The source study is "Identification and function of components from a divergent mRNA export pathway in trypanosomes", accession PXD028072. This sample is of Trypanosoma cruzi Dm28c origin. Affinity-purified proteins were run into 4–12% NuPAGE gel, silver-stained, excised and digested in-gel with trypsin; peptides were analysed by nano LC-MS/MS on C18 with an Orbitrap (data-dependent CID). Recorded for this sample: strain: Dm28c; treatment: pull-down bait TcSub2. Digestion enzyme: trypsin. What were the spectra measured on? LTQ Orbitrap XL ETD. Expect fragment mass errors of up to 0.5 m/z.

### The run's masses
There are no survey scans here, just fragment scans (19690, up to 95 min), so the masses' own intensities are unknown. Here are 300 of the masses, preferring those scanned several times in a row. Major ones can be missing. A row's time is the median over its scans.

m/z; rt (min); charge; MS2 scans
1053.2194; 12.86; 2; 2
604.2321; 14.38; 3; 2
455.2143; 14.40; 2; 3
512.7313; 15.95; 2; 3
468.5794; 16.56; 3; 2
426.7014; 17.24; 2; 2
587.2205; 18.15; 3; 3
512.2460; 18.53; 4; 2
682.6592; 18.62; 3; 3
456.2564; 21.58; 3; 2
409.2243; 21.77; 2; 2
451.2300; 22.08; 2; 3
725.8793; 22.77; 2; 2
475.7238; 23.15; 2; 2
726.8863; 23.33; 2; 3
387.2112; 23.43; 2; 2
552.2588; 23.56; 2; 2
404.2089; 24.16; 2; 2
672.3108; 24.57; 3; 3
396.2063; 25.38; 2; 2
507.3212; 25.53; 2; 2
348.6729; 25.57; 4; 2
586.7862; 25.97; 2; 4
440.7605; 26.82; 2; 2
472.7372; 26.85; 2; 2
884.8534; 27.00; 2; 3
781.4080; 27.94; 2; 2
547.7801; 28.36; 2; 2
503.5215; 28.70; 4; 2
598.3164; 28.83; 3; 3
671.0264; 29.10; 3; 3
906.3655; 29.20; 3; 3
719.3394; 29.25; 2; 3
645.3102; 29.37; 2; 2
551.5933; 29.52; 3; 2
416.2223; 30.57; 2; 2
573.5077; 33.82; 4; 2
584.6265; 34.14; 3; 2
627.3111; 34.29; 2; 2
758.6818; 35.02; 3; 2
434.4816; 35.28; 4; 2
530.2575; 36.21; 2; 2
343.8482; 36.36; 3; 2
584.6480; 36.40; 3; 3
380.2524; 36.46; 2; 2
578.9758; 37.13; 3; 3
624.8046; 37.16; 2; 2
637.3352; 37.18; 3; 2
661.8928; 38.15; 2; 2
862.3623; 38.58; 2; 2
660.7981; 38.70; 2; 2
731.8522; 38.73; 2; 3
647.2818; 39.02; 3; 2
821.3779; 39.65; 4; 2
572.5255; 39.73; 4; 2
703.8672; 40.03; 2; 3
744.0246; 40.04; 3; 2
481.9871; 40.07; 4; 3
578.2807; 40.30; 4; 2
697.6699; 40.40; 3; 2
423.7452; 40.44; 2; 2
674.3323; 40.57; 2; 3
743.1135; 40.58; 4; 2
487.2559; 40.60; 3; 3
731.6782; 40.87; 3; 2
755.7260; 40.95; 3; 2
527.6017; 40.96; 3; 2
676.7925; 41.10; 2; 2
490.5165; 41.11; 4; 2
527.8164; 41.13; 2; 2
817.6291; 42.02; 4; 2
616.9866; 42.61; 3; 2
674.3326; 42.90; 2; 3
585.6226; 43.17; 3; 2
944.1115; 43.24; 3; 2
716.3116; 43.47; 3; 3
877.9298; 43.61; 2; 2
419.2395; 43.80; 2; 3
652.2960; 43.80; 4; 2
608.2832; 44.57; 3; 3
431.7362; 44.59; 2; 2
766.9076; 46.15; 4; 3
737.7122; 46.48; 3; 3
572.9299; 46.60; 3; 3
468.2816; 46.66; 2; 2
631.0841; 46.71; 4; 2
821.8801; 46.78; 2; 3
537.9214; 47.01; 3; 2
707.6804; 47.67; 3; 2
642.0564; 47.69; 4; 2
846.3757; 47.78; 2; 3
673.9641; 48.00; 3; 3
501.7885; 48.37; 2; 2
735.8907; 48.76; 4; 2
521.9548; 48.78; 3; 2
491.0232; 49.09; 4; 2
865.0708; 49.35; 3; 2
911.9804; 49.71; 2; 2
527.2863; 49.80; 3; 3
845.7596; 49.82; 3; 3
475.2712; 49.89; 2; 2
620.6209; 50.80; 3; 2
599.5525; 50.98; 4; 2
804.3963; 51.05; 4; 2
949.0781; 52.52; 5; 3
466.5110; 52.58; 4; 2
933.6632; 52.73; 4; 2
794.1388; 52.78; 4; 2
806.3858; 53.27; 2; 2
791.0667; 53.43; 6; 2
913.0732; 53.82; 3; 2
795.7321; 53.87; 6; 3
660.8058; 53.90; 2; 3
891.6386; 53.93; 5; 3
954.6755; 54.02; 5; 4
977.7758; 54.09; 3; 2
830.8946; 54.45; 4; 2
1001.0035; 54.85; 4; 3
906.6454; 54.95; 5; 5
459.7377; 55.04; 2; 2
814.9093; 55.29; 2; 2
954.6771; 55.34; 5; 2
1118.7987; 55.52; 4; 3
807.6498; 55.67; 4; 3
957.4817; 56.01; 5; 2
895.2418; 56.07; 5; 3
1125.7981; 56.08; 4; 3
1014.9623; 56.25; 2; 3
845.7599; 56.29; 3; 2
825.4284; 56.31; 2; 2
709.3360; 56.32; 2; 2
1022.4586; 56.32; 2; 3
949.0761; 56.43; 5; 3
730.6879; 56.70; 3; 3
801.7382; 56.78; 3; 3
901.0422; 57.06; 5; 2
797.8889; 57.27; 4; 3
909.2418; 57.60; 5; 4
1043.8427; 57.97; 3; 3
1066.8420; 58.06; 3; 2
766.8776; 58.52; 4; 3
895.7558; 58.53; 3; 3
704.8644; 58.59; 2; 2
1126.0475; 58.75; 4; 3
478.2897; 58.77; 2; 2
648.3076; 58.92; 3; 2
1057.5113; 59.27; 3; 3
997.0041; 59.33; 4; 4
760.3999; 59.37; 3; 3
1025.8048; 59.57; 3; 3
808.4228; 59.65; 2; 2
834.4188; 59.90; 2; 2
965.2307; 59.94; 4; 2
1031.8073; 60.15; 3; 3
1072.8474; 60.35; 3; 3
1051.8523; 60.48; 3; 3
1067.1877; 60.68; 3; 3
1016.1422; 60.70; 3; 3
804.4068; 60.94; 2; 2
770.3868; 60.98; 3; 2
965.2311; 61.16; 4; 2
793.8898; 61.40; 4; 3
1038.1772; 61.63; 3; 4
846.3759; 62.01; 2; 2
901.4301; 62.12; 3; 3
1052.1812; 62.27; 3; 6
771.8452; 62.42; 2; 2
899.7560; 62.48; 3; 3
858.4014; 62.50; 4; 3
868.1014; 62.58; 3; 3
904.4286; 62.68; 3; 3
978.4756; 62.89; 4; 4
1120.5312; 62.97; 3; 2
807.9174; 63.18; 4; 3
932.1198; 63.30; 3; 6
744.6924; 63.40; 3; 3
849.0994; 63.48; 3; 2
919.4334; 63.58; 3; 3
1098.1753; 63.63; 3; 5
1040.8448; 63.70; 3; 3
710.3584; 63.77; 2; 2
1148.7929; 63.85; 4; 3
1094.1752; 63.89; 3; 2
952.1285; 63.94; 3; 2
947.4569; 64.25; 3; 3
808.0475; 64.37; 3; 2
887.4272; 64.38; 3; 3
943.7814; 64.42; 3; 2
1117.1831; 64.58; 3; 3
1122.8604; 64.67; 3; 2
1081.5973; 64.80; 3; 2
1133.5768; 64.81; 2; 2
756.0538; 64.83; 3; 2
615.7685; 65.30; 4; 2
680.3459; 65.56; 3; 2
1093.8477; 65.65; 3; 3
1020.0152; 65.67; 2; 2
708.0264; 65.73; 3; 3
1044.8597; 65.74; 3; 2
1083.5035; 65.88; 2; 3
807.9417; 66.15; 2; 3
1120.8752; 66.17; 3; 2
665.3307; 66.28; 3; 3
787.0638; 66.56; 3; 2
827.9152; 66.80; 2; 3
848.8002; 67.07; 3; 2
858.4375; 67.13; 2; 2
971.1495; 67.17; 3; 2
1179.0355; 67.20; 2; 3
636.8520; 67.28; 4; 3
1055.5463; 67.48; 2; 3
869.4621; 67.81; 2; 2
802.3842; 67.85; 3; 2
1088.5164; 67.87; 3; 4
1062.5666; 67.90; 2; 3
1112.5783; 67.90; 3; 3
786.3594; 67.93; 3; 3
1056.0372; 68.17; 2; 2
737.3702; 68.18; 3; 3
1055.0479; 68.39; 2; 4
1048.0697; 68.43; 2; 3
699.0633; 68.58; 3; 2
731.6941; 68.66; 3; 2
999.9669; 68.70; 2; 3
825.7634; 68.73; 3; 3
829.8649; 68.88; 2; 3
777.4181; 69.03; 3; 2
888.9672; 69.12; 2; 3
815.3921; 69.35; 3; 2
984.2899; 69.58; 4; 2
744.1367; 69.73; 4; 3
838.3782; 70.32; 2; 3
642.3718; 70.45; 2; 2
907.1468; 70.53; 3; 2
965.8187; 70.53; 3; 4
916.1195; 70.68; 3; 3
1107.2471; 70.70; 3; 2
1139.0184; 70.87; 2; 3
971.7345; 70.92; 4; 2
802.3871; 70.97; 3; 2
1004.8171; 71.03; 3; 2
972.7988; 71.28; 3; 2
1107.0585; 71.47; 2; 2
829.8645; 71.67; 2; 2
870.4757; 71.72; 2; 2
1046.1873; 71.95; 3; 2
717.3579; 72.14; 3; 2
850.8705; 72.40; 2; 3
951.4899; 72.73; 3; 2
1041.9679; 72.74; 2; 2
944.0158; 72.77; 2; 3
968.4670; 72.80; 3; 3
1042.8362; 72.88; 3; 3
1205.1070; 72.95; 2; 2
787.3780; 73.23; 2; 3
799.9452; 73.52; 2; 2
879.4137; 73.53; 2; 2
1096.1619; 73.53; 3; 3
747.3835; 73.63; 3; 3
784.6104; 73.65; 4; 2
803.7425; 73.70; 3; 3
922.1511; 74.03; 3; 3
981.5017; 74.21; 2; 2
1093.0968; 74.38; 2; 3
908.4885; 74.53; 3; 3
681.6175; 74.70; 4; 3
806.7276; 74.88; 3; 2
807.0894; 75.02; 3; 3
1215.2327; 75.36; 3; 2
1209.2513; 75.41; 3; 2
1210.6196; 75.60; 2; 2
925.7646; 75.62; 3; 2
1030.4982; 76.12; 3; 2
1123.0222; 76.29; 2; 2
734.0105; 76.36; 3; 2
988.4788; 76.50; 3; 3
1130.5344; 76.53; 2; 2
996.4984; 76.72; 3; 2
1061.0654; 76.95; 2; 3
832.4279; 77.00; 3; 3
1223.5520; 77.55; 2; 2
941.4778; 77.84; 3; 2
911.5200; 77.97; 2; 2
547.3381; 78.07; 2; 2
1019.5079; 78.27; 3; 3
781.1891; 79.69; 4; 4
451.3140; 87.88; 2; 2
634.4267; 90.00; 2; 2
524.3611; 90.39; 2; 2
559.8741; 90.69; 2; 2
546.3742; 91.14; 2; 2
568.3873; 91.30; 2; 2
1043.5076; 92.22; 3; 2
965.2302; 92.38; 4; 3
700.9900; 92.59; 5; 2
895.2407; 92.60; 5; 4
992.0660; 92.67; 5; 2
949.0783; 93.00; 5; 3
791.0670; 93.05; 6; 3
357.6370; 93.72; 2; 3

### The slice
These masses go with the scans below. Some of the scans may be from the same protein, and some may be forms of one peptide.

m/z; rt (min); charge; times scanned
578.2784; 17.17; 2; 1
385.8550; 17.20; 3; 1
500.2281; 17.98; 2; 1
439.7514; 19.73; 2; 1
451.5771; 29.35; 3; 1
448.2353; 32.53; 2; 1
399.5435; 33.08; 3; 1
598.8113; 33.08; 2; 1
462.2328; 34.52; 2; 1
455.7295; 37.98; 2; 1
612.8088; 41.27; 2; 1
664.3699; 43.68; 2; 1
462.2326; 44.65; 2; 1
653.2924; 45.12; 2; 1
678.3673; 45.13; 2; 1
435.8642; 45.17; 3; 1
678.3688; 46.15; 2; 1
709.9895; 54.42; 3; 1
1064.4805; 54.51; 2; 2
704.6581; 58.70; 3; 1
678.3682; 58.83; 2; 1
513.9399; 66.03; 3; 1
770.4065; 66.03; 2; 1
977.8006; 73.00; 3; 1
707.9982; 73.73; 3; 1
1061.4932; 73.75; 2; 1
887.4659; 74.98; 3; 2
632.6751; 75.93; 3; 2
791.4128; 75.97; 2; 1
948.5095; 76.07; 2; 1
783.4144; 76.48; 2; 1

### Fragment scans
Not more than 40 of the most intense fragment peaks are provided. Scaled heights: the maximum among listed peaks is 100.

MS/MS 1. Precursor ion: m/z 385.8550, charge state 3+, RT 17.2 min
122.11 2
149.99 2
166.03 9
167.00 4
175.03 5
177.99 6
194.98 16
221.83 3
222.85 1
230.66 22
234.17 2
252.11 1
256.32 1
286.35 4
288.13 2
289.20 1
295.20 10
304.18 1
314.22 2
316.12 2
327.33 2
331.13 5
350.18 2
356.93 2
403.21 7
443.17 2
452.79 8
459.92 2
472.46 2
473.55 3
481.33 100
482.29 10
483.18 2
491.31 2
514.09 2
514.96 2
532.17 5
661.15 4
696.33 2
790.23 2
Leading candidate: GHGVSEEERR, probability 0.99
What each peak is: {"y2++": 166.03, "y1": 175.03, "b2": 194.98, "y3++": 230.66, "y4++": 295.20, "y2": 331.13, "y6++": 403.21, "y3-NH3": 443.17, "y7++": 452.79, "y8++": 481.33, "b7": 696.33}

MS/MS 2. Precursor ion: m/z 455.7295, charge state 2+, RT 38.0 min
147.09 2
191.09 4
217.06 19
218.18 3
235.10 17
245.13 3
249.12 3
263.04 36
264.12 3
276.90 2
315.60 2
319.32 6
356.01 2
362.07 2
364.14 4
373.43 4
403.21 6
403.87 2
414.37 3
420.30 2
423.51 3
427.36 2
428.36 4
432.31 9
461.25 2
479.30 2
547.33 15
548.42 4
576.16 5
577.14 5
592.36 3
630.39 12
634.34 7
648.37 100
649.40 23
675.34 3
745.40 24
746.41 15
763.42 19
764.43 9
Leading candidate: FDTDLTAK, probability 0.99
What each peak is: {"y1": 147.09, "y4++": 217.06, "y2": 218.18, "a2": 235.10, "b2-H2O": 245.13, "b2": 263.04, "y3": 319.32, "b3": 364.14, "y4-H2O": 414.37, "y4": 432.31, "b4-H2O": 461.25, "b4": 479.30, "y5": 547.33, "y5 iso1": 548.42, "b5": 592.36, "y6-H2O": 630.39, "y6": 648.37, "y6 iso1": 649.40, "b6-H2O": 675.34, "y7-H2O": 745.40, "y7": 763.42}

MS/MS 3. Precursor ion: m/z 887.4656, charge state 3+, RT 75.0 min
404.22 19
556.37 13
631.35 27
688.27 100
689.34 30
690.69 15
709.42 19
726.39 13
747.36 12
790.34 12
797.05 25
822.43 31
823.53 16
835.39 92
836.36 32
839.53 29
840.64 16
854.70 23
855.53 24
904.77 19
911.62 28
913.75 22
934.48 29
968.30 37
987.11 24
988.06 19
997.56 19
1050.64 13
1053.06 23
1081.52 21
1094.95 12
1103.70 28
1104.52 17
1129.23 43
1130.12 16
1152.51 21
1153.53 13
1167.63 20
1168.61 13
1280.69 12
Leading candidate: LNNITGLLGTAVNVQAM[Oxidation]VFGNINDR, probability 0.99
What each peak is: {"y3": 404.22, "b5": 556.37, "y5": 631.35, "y6": 688.27, "y6 iso1": 689.34, "y12++ or b14++": 690.69, "b7-NH3": 709.42, "b7": 726.39, "y13++": 747.36, "b16++": 790.34, "y14++": 797.05, "b8-NH3": 822.43, "b8-NH3 iso1": 823.53, "y7": 835.39, "y7 iso1": 836.36, "b8": 839.53, "b8 iso1": 840.64, "y17++": 911.62, "b18++": 913.75, "y8": 934.48, "y18++": 968.30, "b19++": 987.11, "b10": 997.56, "b11-H2O": 1050.64, "y20++": 1053.06, "y9": 1081.52, "y21++": 1103.70, "b22++": 1129.23, "y10": 1152.51, "y10 iso1": 1153.53, "b12": 1167.63, "b12 iso1": 1168.61, "y11": 1280.69}

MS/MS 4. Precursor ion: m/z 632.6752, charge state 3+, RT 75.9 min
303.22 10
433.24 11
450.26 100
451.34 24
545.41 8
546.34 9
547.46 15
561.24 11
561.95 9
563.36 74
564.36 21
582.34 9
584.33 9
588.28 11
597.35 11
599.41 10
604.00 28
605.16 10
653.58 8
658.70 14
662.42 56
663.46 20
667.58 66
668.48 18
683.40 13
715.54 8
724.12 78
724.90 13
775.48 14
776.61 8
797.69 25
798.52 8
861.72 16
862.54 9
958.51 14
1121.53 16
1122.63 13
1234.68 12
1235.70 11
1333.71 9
Leading candidate: DLKELTEEYLVLFQR, probability 0.99
What each peak is: {"y2": 303.22, "y3-NH3": 433.24, "y3": 450.26, "y3 iso1": 451.34, "y4-H2O": 545.41, "y4-NH3": 546.34, "b9++": 561.24, "y4": 563.36, "y4 iso1": 564.36, "b5-NH3": 582.34, "b5": 599.41, "y5": 662.42, "y5 iso1": 663.46, "b11++": 667.58, "b6-NH3": 683.40, "b12++": 724.12, "y6": 775.48, "y6 iso1": 776.61, "b13++": 797.69, "b14++": 861.72, "b8": 958.51, "b9": 1121.53, "b9 iso1": 1122.63, "b10": 1234.68, "b10 iso1": 1235.70, "b11": 1333.71}

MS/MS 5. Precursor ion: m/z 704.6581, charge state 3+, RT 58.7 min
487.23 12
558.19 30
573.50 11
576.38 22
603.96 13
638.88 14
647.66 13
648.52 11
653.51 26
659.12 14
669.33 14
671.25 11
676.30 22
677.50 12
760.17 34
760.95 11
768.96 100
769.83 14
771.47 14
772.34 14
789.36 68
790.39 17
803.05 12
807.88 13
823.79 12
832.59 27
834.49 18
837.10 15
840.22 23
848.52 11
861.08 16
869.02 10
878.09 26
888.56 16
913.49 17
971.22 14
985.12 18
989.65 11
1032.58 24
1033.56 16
Leading candidate: SGAAASMPGM[Oxidation]MDTVLNLGMNK, probability 0.45; else SGAAASMPGMM[Oxidation]DTVLNLGMNK, probability 0.40
Localization is not certain.
What each peak is (first sequence): {"b7-H2O": 558.19, "b7": 576.38, "y6": 676.30, "y14++": 768.96, "y7-H2O": 771.47, "y7": 789.36, "y7 iso1": 790.39, "b17++": 832.59, "y15++": 834.49, "b18++": 861.08, "y16++": 878.09, "y8": 888.56, "y17++": 913.49, "y9": 989.65}

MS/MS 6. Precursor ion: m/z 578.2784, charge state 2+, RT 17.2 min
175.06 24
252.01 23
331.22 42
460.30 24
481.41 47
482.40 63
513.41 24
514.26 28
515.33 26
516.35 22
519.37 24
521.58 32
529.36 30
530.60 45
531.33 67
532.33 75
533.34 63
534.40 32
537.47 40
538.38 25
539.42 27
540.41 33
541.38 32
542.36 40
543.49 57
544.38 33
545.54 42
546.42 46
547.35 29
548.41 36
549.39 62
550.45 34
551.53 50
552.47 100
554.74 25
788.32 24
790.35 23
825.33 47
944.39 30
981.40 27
Same neutral mass as scan 1, at another charge and at about the same time. The peaks in common include that scan's y1, y2 and y8++.
Leading candidate: GHGVSEEERR, probability 0.99
What each peak is: {"y1": 175.06, "b3": 252.01, "y2": 331.22, "y3": 460.30, "y8++": 481.41, "y6-NH3": 788.32, "b8": 825.33, "y8-NH3": 944.39, "b9": 981.40}

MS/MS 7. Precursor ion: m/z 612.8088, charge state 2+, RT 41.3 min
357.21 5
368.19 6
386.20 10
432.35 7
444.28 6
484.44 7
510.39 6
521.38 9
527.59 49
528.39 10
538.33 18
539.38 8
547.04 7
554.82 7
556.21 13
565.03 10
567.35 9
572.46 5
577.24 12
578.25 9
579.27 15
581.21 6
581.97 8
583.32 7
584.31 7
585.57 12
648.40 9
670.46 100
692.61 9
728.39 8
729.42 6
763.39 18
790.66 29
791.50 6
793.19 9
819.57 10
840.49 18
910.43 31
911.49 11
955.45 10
Relative to scan 2, the neutral mass is about 314.16 Da heavier. Shared peaks include scan 2's y4, y6 and y7. Moved by the same mass: that scan's b2 to 577.24 (b5 here), b4 to 793.19 (b7 here).
Leading candidate: GT[Formyl]KFDTDLTAK, probability 0.75; else [Formyl]-GTKFDTDLTAK, probability 0.15; else other, probability 0.10
Localization is not certain.
What each peak is (first sequence): {"y4": 432.35, "b4-H2O": 444.28, "b5": 577.24, "y6": 648.40, "y7": 763.39, "b7": 793.19, "y8": 910.43, "y8 iso1": 911.49}

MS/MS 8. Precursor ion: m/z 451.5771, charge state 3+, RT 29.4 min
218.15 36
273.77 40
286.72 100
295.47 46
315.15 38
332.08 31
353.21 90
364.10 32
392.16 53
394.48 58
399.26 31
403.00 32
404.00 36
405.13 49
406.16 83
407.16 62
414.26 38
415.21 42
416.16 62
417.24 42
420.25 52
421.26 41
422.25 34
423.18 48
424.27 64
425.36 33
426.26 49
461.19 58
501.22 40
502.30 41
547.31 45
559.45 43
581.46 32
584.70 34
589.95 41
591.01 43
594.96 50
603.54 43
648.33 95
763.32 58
Compared with scan 2, the neutral mass is about 442.27 Da heavier. Shared peaks include that scan's y2, y5, y6 and y7.
Leading candidate: RGTKFDTDLTAK, probability 0.99
What each peak is: {"y2": 218.15, "b3": 315.15, "b6++": 353.21, "b7++": 404.00, "b8++": 461.19, "y5": 547.31, "y6": 648.33, "y7": 763.32}

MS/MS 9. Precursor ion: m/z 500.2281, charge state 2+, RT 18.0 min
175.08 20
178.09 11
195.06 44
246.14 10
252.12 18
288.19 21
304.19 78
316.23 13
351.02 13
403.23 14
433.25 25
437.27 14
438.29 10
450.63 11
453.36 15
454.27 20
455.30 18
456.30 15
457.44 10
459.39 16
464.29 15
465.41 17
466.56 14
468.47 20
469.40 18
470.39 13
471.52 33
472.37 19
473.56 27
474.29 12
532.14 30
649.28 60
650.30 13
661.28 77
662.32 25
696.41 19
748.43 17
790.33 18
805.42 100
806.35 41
Compared with scan 6, this peptide measures about 156.10 Da lighter. Recurring here: that scan's b3 and y1. Moved by the same mass, divided by the ion's charge: that scan's y3 to 304.19 (y2 here), y8++ to 403.23 (y7++ here).
Leading candidate: GHGVSEEER, probability 0.99
What each peak is: {"y1": 175.08, "b2": 195.06, "b3": 252.12, "y2": 304.19, "y7++": 403.23, "y3": 433.25, "y5": 649.28, "y5 iso1": 650.30, "b7": 696.41, "y6": 748.43, "y7": 805.42, "y7 iso1": 806.35}

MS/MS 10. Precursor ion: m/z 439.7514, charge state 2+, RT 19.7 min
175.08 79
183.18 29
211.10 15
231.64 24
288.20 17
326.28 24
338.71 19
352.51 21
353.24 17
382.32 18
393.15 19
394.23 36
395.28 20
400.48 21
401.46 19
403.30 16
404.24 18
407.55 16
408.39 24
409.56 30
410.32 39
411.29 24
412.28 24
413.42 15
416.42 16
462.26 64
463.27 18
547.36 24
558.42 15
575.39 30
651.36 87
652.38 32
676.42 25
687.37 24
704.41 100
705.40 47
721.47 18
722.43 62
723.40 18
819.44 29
Leading candidate: RAPHLER, probability 0.98
What each peak is: {"y1": 175.08, "b2-NH3": 211.10, "b5++": 288.20, "y5++": 326.28, "b4": 462.26, "b4 iso1": 463.27, "a5": 547.36, "b5-NH3": 558.42, "b5": 575.39, "y5": 651.36, "y5 iso1": 652.38, "a6": 676.42, "b6-NH3": 687.37, "b6": 704.41, "b6 iso1": 705.40, "y6": 722.43, "y6 iso1": 723.40}

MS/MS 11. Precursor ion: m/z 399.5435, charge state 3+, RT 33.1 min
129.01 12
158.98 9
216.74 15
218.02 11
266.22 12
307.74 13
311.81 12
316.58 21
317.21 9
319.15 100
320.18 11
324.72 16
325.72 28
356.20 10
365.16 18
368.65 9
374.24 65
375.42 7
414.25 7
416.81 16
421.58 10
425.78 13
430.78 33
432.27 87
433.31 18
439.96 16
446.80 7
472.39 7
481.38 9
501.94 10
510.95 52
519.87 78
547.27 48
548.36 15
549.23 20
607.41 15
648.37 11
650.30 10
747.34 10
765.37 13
Compared with scan 8, this peptide measures about 156.10 Da lighter. Recurring here: scan 8's y5 and y6. Moved by the same mass, divided by the ion's charge: that scan's b3 to 158.98 (b2 here), b7++ to 325.72 (b6++ here).
Leading candidate: GTKFDTDLTAK, probability 0.99
What each peak is: {"b2": 158.98, "y4++": 216.74, "y2 or b4++": 218.02, "b5-H2O++": 266.22, "y3": 319.15, "y6++": 324.72, "b6++": 325.72, "b7-H2O++": 374.24, "y4-H2O": 414.25, "b8-H2O++": 430.78, "y4": 432.27, "y4 iso1": 433.31, "b8++": 439.96, "y8-H2O++": 446.80, "b9-H2O++": 481.38, "y9-H2O++": 510.95, "y9++": 519.87, "y5": 547.27, "y5 iso1": 548.36, "b5": 549.23, "y6": 648.37, "b6": 650.30, "b7-H2O": 747.34, "b7": 765.37}

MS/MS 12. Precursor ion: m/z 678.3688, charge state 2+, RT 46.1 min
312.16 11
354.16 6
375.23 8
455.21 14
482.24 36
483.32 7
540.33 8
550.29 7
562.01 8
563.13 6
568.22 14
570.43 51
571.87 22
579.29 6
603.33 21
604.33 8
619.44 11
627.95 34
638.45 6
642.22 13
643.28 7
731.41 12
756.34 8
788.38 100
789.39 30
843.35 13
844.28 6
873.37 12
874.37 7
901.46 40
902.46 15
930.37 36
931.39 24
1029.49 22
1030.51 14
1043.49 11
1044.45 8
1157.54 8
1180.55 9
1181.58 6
Leading candidate: TPQQIGQS[Formyl]LSLR, probability 0.75; else TPQQIGQSLS[Formyl]LR, probability 0.10
Localization is not certain.
What each peak is (first sequence): {"y3": 375.23, "b4": 455.21, "a5": 540.33, "b5-H2O": 550.29, "b5": 568.22, "y10-H2O++": 570.43, "y10++": 579.29, "y5": 603.33, "y5 iso1": 604.33, "y11++": 627.95, "y6": 731.41, "y7": 788.38, "y7 iso1": 789.39, "y8": 901.46, "y8 iso1": 902.46, "y9": 1029.49, "y9 iso1": 1030.51, "y10": 1157.54, "b11": 1181.58}

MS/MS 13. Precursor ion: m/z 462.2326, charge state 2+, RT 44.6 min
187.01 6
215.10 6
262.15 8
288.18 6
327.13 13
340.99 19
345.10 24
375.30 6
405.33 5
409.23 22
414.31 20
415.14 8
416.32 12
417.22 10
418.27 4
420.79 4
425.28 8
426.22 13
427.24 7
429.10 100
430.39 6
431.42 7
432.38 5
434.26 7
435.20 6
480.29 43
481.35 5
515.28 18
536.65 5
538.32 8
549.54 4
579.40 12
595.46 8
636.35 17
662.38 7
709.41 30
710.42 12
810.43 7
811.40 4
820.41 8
Leading candidate: [Formyl]-SATGVAFSR, probability 0.65; else S[Formyl]ATGVAFSR, probability 0.20; else other, probability 0.15
Localization is not certain.
What each peak is (first sequence): {"b2": 187.01, "y2": 262.15, "b3": 288.18, "b4-H2O": 327.13, "b4": 345.10, "y3": 409.23, "b5-H2O": 426.22, "y4": 480.29, "y4 iso1": 481.35, "b6": 515.28, "y5": 579.40, "y6": 636.35, "b7": 662.38}

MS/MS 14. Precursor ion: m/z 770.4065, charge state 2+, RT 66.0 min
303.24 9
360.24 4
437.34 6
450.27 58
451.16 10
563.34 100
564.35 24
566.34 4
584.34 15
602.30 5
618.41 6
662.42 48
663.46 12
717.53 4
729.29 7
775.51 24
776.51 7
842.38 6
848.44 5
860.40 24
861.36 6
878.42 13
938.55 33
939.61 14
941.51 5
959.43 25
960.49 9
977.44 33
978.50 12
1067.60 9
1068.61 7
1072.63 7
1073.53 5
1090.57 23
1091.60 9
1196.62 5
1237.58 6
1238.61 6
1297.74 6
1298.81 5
Relative to scan 4, this peptide measures about 356.21 Da lighter. Recurring here: scan 4's y2, y3, y4, y5 and y6. Shifted by that mass: that scan's b8 to 602.30 (b5 here), b10 to 878.42 (b7 here), b11 to 977.44 (b8 here).
Leading candidate: ELTEEYLVLFQR, probability 0.99
What each peak is: {"y2": 303.24, "y3": 450.27, "y3 iso1": 451.16, "y4": 563.34, "y4 iso1": 564.35, "b5-H2O": 584.34, "b5": 602.30, "y5": 662.42, "y5 iso1": 663.46, "y6": 775.51, "y6 iso1": 776.51, "b7-H2O": 860.40, "b7-H2O iso1": 861.36, "b7": 878.42, "y7": 938.55, "y7 iso1": 939.61, "b8-H2O": 959.43, "b8-H2O iso1": 960.49, "b8": 977.44, "b8 iso1": 978.50, "y8": 1067.60, "y8 iso1": 1068.61, "b9-H2O": 1072.63, "b9-H2O iso1": 1073.53, "b9": 1090.57, "b9 iso1": 1091.60, "y9": 1196.62, "b10": 1237.58, "y10": 1297.74, "y10 iso1": 1298.81}

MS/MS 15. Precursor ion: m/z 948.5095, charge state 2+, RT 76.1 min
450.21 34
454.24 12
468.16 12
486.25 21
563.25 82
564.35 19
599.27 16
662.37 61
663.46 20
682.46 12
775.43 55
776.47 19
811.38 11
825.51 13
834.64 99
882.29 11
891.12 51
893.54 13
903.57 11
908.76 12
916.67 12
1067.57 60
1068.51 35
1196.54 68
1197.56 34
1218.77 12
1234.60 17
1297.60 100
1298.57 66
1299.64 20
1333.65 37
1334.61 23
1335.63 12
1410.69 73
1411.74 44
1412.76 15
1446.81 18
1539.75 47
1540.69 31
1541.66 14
The same neutral mass as scan 4, in a different charge state and at about the same time. The peaks in common include that scan's b5, b10, b11, y3, y4, y5 and y6.
Leading candidate: DLKELTEEYLVLFQR, probability 0.99
What each peak is: {"y3": 450.21, "b4-H2O": 468.16, "b4": 486.25, "y4": 563.25, "y4 iso1": 564.35, "b5": 599.27, "y5": 662.37, "y5 iso1": 663.46, "b6-H2O": 682.46, "y6": 775.43, "y6 iso1": 776.47, "b7-H2O": 811.38, "y13-H2O++": 825.51, "y13++": 834.64, "y14++": 891.12, "y8": 1067.57, "y8 iso1": 1068.51, "y9": 1196.54, "y9 iso1": 1197.56, "b10": 1234.60, "y10": 1297.60, "y10 iso1": 1298.57, "b11": 1333.65, "b11 iso1": 1334.61, "y11": 1410.69, "y11 iso1": 1411.74, "b12": 1446.81, "y12": 1539.75, "y12 iso1": 1540.69}

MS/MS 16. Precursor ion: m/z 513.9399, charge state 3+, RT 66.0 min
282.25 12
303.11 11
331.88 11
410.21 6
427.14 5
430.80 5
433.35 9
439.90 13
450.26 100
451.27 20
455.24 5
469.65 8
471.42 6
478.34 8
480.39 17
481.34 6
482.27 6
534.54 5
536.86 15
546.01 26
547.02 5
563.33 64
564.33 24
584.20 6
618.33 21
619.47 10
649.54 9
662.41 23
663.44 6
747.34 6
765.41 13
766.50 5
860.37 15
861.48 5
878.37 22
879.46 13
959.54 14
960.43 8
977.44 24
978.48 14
The same neutral mass as scan 14, in a different charge state and at about the same time. Recurring here: scan 14's b7, b8, y2, y3, y4 and y5.
Leading candidate: ELTEEYLVLFQR, probability 0.99
What each peak is: {"y4++": 282.25, "y2": 303.11, "y5++": 331.88, "b7-H2O++": 430.80, "b7++": 439.90, "y3": 450.26, "y3 iso1": 451.27, "b4-H2O": 455.24, "y7++": 469.65, "b8-H2O++": 480.39, "y8++": 534.54, "b9-H2O++": 536.86, "b9++": 546.01, "y4": 563.33, "y4 iso1": 564.33, "b5-H2O": 584.20, "y10++": 649.54, "y5": 662.41, "y5 iso1": 663.44, "b6-H2O": 747.34, "b6": 765.41, "b6 iso1": 766.50, "b7-H2O": 860.37, "b7-H2O iso1": 861.48, "b7": 878.37, "b7 iso1": 879.46, "b8": 977.44, "b8 iso1": 978.48}

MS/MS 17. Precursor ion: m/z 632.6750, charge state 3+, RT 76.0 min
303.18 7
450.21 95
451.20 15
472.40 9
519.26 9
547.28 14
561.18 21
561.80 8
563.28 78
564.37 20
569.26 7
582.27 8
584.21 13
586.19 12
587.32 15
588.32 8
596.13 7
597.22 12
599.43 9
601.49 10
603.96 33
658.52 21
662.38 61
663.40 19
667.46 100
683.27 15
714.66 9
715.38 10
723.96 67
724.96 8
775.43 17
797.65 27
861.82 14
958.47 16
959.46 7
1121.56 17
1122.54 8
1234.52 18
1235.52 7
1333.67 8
The same precursor as scan 4 and at about the same time. The peaks in common include that scan's b12++, b13++, b14++, y2, y3, y4, y5 and y6.
Leading candidate: DLKELTEEYLVLFQR, probability 0.99
What each peak is: {"y2": 303.18, "y3": 450.21, "y3 iso1": 451.20, "b9++": 561.18, "y4": 563.28, "y4 iso1": 564.37, "b5-NH3": 582.27, "b11-H2O++": 658.52, "y5": 662.38, "y5 iso1": 663.40, "b11++": 667.46, "b6-NH3": 683.27, "b12-NH3++ or b12-H2O++": 715.38, "b12++": 723.96, "y6": 775.43, "b13++": 797.65, "b14++": 861.82, "b8": 958.47, "b8 iso1": 959.46, "b9": 1121.56, "b9 iso1": 1122.54, "b10": 1234.52, "b10 iso1": 1235.52, "b11": 1333.67}

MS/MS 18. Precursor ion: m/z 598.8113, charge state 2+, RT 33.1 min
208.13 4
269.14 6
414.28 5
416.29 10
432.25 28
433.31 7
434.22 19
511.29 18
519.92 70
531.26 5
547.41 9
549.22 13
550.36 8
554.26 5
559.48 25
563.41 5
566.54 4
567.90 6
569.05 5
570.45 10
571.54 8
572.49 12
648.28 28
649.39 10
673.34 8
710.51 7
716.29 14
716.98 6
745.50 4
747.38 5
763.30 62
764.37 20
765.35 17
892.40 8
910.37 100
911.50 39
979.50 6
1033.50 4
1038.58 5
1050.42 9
The same neutral mass as scan 11, in a different charge state and at about the same time. Shared peaks include scan 11's b5, b7, y4, y5, y6 and y9++.
Leading candidate: GTKFDTDLTAK, probability 0.99
What each peak is: {"b3-H2O": 269.14, "y4-H2O": 414.28, "b4-H2O": 416.29, "y4": 432.25, "y4 iso1": 433.31, "b4": 434.22, "y9++": 519.92, "b5-H2O": 531.26, "y5": 547.41, "b5": 549.22, "y10++": 570.45, "y6": 648.28, "y6 iso1": 649.39, "b7-H2O": 747.38, "y7": 763.30, "y7 iso1": 764.37, "b7": 765.35, "y8-H2O": 892.40, "y8": 910.37, "y8 iso1": 911.50, "b9": 979.50, "b10-NH3": 1033.50, "y9": 1038.58, "b10": 1050.42}

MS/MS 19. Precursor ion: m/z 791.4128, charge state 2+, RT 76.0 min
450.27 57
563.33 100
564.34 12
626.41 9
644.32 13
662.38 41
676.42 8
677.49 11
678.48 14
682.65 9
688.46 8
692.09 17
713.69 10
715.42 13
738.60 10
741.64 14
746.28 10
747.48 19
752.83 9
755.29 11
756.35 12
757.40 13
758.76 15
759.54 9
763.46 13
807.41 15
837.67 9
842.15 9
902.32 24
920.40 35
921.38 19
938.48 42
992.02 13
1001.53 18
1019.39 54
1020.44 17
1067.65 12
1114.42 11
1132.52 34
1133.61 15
Compared with scan 14, the neutral mass is about 42.01 Da heavier. Recurring here: scan 14's y3, y4, y5, y7 and y8. Moved by the same mass: that scan's b5 to 644.32, b7 to 920.40, b8 to 1019.39, b9 to 1132.52.
Leading candidate: [Acetyl]-ELTEEYLVLFQR, probability 0.85; else other, probability 0.15
What each peak is: {"y3": 450.27, "y4": 563.33, "y4 iso1": 564.34, "b5": 644.32, "y5": 662.38, "b6": 807.41, "b7-H2O": 902.32, "b7": 920.40, "b7 iso1": 921.38, "y7": 938.48, "b8-H2O": 1001.53, "b8": 1019.39, "b8 iso1": 1020.44, "y8": 1067.65, "b9-H2O": 1114.42, "b9": 1132.52, "b9 iso1": 1133.61}

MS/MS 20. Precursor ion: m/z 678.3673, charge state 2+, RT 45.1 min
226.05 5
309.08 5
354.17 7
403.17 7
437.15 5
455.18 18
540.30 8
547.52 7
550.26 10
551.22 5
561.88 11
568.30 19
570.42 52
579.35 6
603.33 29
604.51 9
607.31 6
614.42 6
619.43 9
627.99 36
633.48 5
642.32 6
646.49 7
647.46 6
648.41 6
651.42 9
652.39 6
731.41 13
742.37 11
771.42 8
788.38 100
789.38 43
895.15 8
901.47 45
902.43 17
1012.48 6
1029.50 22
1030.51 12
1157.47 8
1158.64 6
Leading candidate: TPQQIGQSLS[Formyl]LR, probability 0.75; else TPQQIGQS[Formyl]LSLR, probability 0.10; else other, probability 0.15
Localization is not certain.
What each peak is (first sequence): {"b3-H2O": 309.08, "y3": 403.17, "b4-H2O": 437.15, "b4": 455.18, "a5": 540.30, "b5-H2O": 550.26, "b5": 568.30, "y10-H2O++": 570.42, "y10++": 579.35, "y5": 603.33, "y5 iso1": 604.51, "b6-H2O": 607.31, "y11++": 627.99, "y6": 731.41, "y7-NH3": 771.42, "y7": 788.38, "y7 iso1": 789.38, "y8": 901.47, "y8 iso1": 902.43, "y9-NH3": 1012.48, "y9": 1029.50, "y9 iso1": 1030.51, "y10": 1157.47, "y10 iso1": 1158.64}

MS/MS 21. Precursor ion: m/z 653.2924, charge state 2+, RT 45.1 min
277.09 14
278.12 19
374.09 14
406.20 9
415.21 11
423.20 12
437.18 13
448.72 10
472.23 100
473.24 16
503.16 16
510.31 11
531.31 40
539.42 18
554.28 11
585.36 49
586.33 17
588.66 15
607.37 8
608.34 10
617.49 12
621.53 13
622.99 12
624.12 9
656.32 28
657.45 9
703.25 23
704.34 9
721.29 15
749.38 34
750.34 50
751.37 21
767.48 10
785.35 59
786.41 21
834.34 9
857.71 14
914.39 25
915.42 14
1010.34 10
Leading candidate: EDFEEAIGHMK, probability 0.99
What each peak is: {"y2": 278.12, "b3-H2O": 374.09, "y3": 415.21, "y4": 472.23, "y4 iso1": 473.24, "b4-H2O": 503.16, "y9++": 531.31, "y5": 585.36, "y5 iso1": 586.33, "y6": 656.32, "y6 iso1": 657.45, "b6-H2O": 703.25, "b6-H2O iso1": 704.34, "b6": 721.29, "y7": 785.35, "y7 iso1": 786.41, "b7": 834.34, "y8": 914.39, "y8 iso1": 915.42, "b9-H2O": 1010.34}

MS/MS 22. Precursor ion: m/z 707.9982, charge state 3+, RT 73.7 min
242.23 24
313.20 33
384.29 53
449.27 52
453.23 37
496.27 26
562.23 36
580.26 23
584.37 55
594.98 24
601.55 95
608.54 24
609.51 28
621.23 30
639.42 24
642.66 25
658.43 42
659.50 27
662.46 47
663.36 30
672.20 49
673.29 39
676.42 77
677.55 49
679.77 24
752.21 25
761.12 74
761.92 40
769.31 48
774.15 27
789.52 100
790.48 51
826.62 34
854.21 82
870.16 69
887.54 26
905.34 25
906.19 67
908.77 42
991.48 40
Leading candidate: [Delta:H(2)C(2)]-SGAAASMPGMMDTVLNLGMNK, probability 0.90
What each peak is: {"b3": 242.23, "b4": 313.20, "b5": 384.29, "y4": 449.27, "b6-H2O": 453.23, "y5": 562.23, "y11-H2O++ or b13-NH3++": 609.51, "y6-H2O or b14-H2O++": 658.43, "y6": 676.42, "y14++": 761.12, "y7": 789.52, "y7 iso1": 790.48, "y15++": 826.62, "y16++": 870.16, "b10": 887.54, "y17++": 905.34}

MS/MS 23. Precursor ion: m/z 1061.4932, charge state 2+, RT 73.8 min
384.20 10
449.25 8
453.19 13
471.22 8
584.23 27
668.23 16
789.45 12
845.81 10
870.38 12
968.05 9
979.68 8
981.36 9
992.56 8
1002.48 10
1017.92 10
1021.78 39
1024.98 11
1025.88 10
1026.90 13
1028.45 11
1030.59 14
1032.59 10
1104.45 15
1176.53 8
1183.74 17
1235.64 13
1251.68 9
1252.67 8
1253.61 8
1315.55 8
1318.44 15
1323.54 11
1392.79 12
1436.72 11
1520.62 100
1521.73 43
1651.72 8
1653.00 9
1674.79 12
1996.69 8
Leading candidate: [Delta:H(2)C(2)]-SGAAASMPGMMDTVLNLGMNK, probability 0.35; else other, probability 0.65
What each peak is: {"b5": 384.20, "y4": 449.25, "b6-H2O": 453.19, "b6": 471.22, "b7-H2O": 584.23, "y7": 789.45, "y8-H2O or y16++": 870.38, "y10": 1104.45, "y11": 1235.64, "b14-H2O": 1315.55, "y14": 1520.62, "y14 iso1": 1521.73, "y15": 1651.72}

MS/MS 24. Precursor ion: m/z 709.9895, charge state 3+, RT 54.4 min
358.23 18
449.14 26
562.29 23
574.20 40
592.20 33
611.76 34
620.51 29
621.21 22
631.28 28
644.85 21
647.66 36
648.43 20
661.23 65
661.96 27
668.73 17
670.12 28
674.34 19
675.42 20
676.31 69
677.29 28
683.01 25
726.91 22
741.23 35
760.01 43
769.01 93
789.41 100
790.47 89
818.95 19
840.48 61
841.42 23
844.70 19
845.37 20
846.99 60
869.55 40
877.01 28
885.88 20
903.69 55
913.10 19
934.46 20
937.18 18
Relative to scan 22, this peptide measures about 5.97 Da heavier. The peaks in common include that scan's y4, y5, y6 and y7.
Leading candidate: SGAAASM[Oxidation]PGMM[Oxidation]DTVLNLGMNK, probability 0.55; else SGAAASM[Oxidation]PGM[Oxidation]MDTVLNLGMNK, probability 0.35
Localization is not certain.
What each peak is (first sequence): {"b5": 358.23, "y4": 449.14, "y5": 562.29, "b7-H2O": 574.20, "b7": 592.20, "b13-H2O++": 611.76, "b13++": 621.21, "b14-H2O++ or a8": 661.23, "b14++": 670.12, "y6": 676.31, "y6 iso1": 677.29, "b15++": 726.91, "y14++": 769.01, "y7": 789.41, "b17++": 840.48, "y16-H2O++": 877.01, "y16++": 885.88, "b19++": 934.46}

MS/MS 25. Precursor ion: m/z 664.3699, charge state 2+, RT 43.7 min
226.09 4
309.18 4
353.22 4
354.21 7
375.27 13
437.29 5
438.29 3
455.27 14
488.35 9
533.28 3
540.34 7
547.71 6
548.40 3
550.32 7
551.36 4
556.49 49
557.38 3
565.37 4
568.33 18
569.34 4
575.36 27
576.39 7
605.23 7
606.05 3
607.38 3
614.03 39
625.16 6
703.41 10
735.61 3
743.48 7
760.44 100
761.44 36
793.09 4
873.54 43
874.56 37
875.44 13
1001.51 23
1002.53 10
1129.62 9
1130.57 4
Leading candidate: TPQQIGQSLSLR, probability 0.99
What each peak is: {"b3-H2O": 309.18, "y3": 375.27, "b4": 455.27, "y4": 488.35, "a5": 540.34, "b5-H2O": 550.32, "y10-H2O++": 556.49, "y10++": 565.37, "b5": 568.33, "b5 iso1": 569.34, "y5": 575.36, "y5 iso1": 576.39, "b6-H2O": 607.38, "y11++": 614.03, "y6": 703.41, "y7-NH3": 743.48, "y7": 760.44, "y7 iso1": 761.44, "y8": 873.54, "y9": 1001.51, "y9 iso1": 1002.53, "y10": 1129.62, "y10 iso1": 1130.57}

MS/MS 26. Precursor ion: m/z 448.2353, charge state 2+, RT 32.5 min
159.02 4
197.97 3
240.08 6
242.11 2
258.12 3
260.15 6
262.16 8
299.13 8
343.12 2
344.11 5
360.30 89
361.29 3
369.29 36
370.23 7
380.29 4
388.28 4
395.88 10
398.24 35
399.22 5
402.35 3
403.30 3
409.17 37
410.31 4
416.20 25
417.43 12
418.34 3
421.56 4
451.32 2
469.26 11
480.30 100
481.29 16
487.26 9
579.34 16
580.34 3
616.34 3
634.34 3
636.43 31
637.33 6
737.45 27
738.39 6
Leading candidate: SATGVAFSR, probability 0.99
What each peak is: {"b2": 159.02, "b3-H2O": 242.11, "b3": 260.15, "y2": 262.16, "b4-H2O": 299.13, "y7-H2O++": 360.30, "y7++": 369.29, "a5": 388.28, "y8-H2O++": 395.88, "b5-H2O": 398.24, "b5-H2O iso1": 399.22, "y3": 409.17, "y3 iso1": 410.31, "b5": 416.20, "b6-H2O": 469.26, "y4": 480.30, "y4 iso1": 481.29, "b6": 487.26, "y5": 579.34, "y5 iso1": 580.34, "b7-H2O": 616.34, "b7": 634.34, "y6": 636.43, "y6 iso1": 637.33, "y7": 737.45, "y7 iso1": 738.39}

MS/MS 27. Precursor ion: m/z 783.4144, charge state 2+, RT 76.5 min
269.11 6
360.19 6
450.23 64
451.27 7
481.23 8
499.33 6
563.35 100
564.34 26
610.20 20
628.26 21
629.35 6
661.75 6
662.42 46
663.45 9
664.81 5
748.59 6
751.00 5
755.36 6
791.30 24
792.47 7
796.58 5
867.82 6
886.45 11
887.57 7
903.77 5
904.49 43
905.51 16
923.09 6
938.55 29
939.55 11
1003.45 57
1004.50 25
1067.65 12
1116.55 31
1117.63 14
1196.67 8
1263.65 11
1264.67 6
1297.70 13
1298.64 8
Compared with scan 14, the neutral mass is about 26.02 Da heavier. The peaks in common include that scan's y3, y4, y5, y7, y8, y9 and y10. Moved by the same mass: that scan's b5 to 628.26, b7 to 904.49, b8 to 1003.45, b9 to 1116.55, b10 to 1263.65.
Leading candidate: [Delta:H(2)C(2)]-ELTEEYLVLFQR, probability 0.90
What each peak is: {"b2": 269.11, "y3": 450.23, "y3 iso1": 451.27, "b4-H2O": 481.23, "b4": 499.33, "y4": 563.35, "y4 iso1": 564.34, "b5-H2O": 610.20, "b5": 628.26, "b5 iso1": 629.35, "y5": 662.42, "y5 iso1": 663.45, "b6": 791.30, "b6 iso1": 792.47, "b7-H2O": 886.45, "b7-H2O iso1": 887.57, "b7": 904.49, "b7 iso1": 905.51, "y7": 938.55, "y7 iso1": 939.55, "b8": 1003.45, "b8 iso1": 1004.50, "y8": 1067.65, "b9": 1116.55, "b9 iso1": 1117.63, "y9": 1196.67, "b10": 1263.65, "b10 iso1": 1264.67, "y10": 1297.70, "y10 iso1": 1298.64}

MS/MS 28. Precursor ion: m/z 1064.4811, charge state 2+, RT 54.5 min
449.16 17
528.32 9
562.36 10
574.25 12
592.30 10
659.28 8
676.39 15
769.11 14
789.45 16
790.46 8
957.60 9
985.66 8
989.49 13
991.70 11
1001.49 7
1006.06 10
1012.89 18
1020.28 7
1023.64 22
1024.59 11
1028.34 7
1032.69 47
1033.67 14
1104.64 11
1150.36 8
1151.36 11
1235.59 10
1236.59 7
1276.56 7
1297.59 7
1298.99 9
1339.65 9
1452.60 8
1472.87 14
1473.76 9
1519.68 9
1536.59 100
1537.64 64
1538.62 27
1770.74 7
Against scan 22, the neutral mass is about 5.97 Da heavier. The peaks in common include scan 22's y4, y5, y6 and y7.
Leading candidate: SGAAASM[Oxidation]PGM[Oxidation]MDTVLNLGMNK, probability 0.80; else SGAAASM[Oxidation]PGMM[Oxidation]DTVLNLGMNK, probability 0.10
Localization is not certain.
What each peak is (first sequence): {"y4": 449.16, "y5": 562.36, "b7-H2O": 574.25, "b7": 592.30, "y6-NH3": 659.28, "y6": 676.39, "y14++": 769.11, "y7": 789.45, "y7 iso1": 790.46, "y9": 989.49, "y10": 1104.64, "y11": 1235.59, "y11 iso1": 1236.59, "b14": 1339.65, "b15": 1452.60, "y14-NH3": 1519.68, "y14": 1536.59, "y14 iso1": 1537.64, "y16": 1770.74}

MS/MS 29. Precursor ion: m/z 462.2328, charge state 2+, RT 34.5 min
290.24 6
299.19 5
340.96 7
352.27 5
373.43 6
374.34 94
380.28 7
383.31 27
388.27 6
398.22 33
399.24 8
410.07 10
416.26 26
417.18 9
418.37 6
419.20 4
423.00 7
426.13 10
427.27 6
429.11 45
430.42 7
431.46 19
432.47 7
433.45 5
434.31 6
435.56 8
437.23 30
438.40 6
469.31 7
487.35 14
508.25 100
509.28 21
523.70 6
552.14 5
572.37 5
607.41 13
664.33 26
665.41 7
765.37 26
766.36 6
Relative to scan 26, the neutral mass is about 28.00 Da heavier. Recurring here: scan 26's b5 and b6. Shifted by that mass: that scan's y2 to 290.24, y3 to 437.23, y4 to 508.25, y5 to 607.41, y6 to 664.33.
Leading candidate: SATGVAFS[Formyl]R, probability 0.85; else other, probability 0.15
What each peak is: {"y2": 290.24, "b4-H2O": 299.19, "y7-H2O++": 374.34, "y7++": 383.31, "a5": 388.27, "b5-H2O": 398.22, "b5-H2O iso1": 399.24, "b5": 416.26, "b5 iso1": 417.18, "y3": 437.23, "y3 iso1": 438.40, "b6-H2O": 469.31, "b6": 487.35, "y4": 508.25, "y4 iso1": 509.28, "y5": 607.41, "y6": 664.33, "y6 iso1": 665.41, "y7": 765.37, "y7 iso1": 766.36}

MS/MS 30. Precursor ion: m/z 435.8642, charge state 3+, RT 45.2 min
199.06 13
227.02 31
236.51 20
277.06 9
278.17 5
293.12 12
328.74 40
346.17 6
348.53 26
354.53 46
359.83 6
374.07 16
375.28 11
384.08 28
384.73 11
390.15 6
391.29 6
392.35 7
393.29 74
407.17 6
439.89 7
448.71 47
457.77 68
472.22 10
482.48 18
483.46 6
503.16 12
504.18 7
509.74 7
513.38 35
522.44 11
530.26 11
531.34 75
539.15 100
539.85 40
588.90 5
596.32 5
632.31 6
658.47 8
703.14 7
Leading candidate: EDFEEAIGHMK, probability 0.99
What each peak is: {"b2-H2O": 227.02, "y5++": 293.12, "y6++": 328.74, "y9+++": 354.53, "b3-H2O": 374.07, "y7++": 393.29, "y8++": 457.77, "y4": 472.22, "b4-H2O": 503.16, "y9-H2O++": 522.44, "y9++": 531.34, "y10++": 588.90, "b5-H2O": 632.31}

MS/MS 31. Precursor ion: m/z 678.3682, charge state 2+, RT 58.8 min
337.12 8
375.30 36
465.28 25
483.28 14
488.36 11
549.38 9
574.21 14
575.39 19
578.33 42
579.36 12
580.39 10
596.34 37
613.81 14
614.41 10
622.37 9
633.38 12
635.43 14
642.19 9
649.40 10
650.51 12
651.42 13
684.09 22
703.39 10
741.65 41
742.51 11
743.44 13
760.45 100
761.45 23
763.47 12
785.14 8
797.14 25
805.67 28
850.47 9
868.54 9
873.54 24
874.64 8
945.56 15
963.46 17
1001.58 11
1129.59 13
Against scan 25, the neutral mass is about 28.00 Da heavier. Recurring here: scan 25's y4, y5, y6, y7, y8, y9, y10 and y11++. Shifted by that mass: scan 25's b4 to 483.28, b5 to 596.34.
Leading candidate: T[Formyl]PQQIGQSLSLR, probability 0.75; else [Formyl]-TPQQIGQSLSLR, probability 0.10
Localization is not certain.
What each peak is (first sequence): {"b3-H2O": 337.12, "y3": 375.30, "b4-H2O": 465.28, "b4": 483.28, "y4": 488.36, "y5": 575.39, "b5-H2O": 578.33, "b5": 596.34, "y11++": 613.81, "b6-H2O": 635.43, "y6": 703.39, "y7-NH3": 743.44, "y7": 760.45, "y7 iso1": 761.45, "b7-H2O": 763.47, "b8-H2O": 850.47, "b8": 868.54, "y8": 873.54, "y8 iso1": 874.64, "b9-H2O": 963.46, "y9": 1001.58, "y10": 1129.59}

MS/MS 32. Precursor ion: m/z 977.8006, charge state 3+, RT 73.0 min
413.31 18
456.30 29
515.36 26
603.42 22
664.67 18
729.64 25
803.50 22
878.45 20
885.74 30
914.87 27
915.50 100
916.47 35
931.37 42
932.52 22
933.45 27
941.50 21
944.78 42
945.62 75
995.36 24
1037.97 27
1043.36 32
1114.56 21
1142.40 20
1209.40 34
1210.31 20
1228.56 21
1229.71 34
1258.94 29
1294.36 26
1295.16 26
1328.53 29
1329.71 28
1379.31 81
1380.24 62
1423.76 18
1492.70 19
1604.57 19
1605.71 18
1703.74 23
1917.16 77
Leading candidate: [Formyl]-SPSTGENFFFGEYLVNAQGEDVVAGIR, probability 0.15; else S[Formyl]PSTGENFFFGEYLVNAQGEDVVAGIR, probability 0.10; else SPS[Formyl]TGENFFFGEYLVNAQGEDVVAGIR, probability 0.10; else SPST[Formyl]GENFFFGEYLVNAQGEDVVAGIR, probability 0.05; else other, probability 0.60
Localization is not certain.
What each peak is (first sequence): {"y5": 515.36, "y13++ or b12++": 664.67, "y9": 915.50, "y9 iso1": 916.47, "b17++": 944.78, "b9": 995.36, "y10": 1043.36, "y11": 1114.56, "b10": 1142.40, "b22++": 1209.40, "y12": 1228.56, "b23++": 1258.94, "b24++": 1294.36, "b12": 1328.53, "b12 iso1": 1329.71, "b26++": 1379.31, "y14-NH3": 1423.76, "b14": 1604.57, "b14 iso1": 1605.71, "b15": 1703.74}

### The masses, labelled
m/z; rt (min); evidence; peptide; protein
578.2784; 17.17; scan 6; GHGVSEEERR; ppdk2
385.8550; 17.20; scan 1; GHGVSEEERR; ppdk2
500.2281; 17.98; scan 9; GHGVSEEER; ppdk2
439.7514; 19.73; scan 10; RAPHLER; ppdk2
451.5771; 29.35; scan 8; RGTKFDTDLTAK; ppdk2
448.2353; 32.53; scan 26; SATGVAFSR; ppdk2
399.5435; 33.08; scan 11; GTKFDTDLTAK; ppdk2
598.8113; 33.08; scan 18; GTKFDTDLTAK; ppdk2
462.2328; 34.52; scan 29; SATGVAFS[Formyl]R; ppdk2
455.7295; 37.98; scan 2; FDTDLTAK; ppdk2
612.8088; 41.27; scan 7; GT[Formyl]KFDTDLTAK (site uncertain); ppdk2
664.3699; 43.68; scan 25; TPQQIGQSLSLR; ppdk2
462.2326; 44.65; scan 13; [Formyl]-SATGVAFSR (site uncertain); ppdk2
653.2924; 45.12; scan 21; EDFEEAIGHMK; ppdk2
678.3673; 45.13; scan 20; TPQQIGQSLS[Formyl]LR (site uncertain); ppdk2
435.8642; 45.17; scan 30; EDFEEAIGHMK; ppdk2
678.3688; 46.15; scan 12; TPQQIGQS[Formyl]LSLR (site uncertain); ppdk2
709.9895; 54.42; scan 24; SGAAASM[Oxidation]PGMM[Oxidation]DTVLNLGMNK (site uncertain); ppdk2
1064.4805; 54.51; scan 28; SGAAASM[Oxidation]PGM[Oxidation]MDTVLNLGMNK (site uncertain); ppdk2
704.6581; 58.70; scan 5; SGAAASMPGM[Oxidation]MDTVLNLGMNK (site uncertain); ppdk2
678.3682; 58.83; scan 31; T[Formyl]PQQIGQSLSLR (site uncertain); ppdk2
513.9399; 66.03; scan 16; ELTEEYLVLFQR; ppdk2
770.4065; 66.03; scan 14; ELTEEYLVLFQR; ppdk2
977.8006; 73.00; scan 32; [Formyl]-SPSTGENFFFGEYLVNAQGEDVVAGIR (only a guess); ppdk2, if the peptide is right
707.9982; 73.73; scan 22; [Delta:H(2)C(2)]-SGAAASMPGMMDTVLNLGMNK; ppdk2
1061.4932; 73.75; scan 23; [Delta:H(2)C(2)]-SGAAASMPGMMDTVLNLGMNK (only a guess); ppdk2, if the peptide is right
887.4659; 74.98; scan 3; LNNITGLLGTAVNVQAM[Oxidation]VFGNINDR; ppdk2
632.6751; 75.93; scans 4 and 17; DLKELTEEYLVLFQR; ppdk2
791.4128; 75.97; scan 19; [Acetyl]-ELTEEYLVLFQR; ppdk2
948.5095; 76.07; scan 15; DLKELTEEYLVLFQR; ppdk2
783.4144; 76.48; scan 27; [Delta:H(2)C(2)]-ELTEEYLVLFQR; ppdk2

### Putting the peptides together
- Scans 1, 2, 3, 4, 5, 6, 7, 8, 9, 10, 11, 12, 13, 14, 15, 16, 17, 18, 19, 20, 21, 22, 24, 25, 26, 27, 28, 29, 30 and 31: 13 peptides of Pyruvate, phosphate dikinase (ppdk2, Q9GN79). These scans cover residues 98-118, 127-133, 156-166, 169-195, 231-264, 292-303 and 307-316 of its 913 residues. Scans 23 and 32 may belong here too.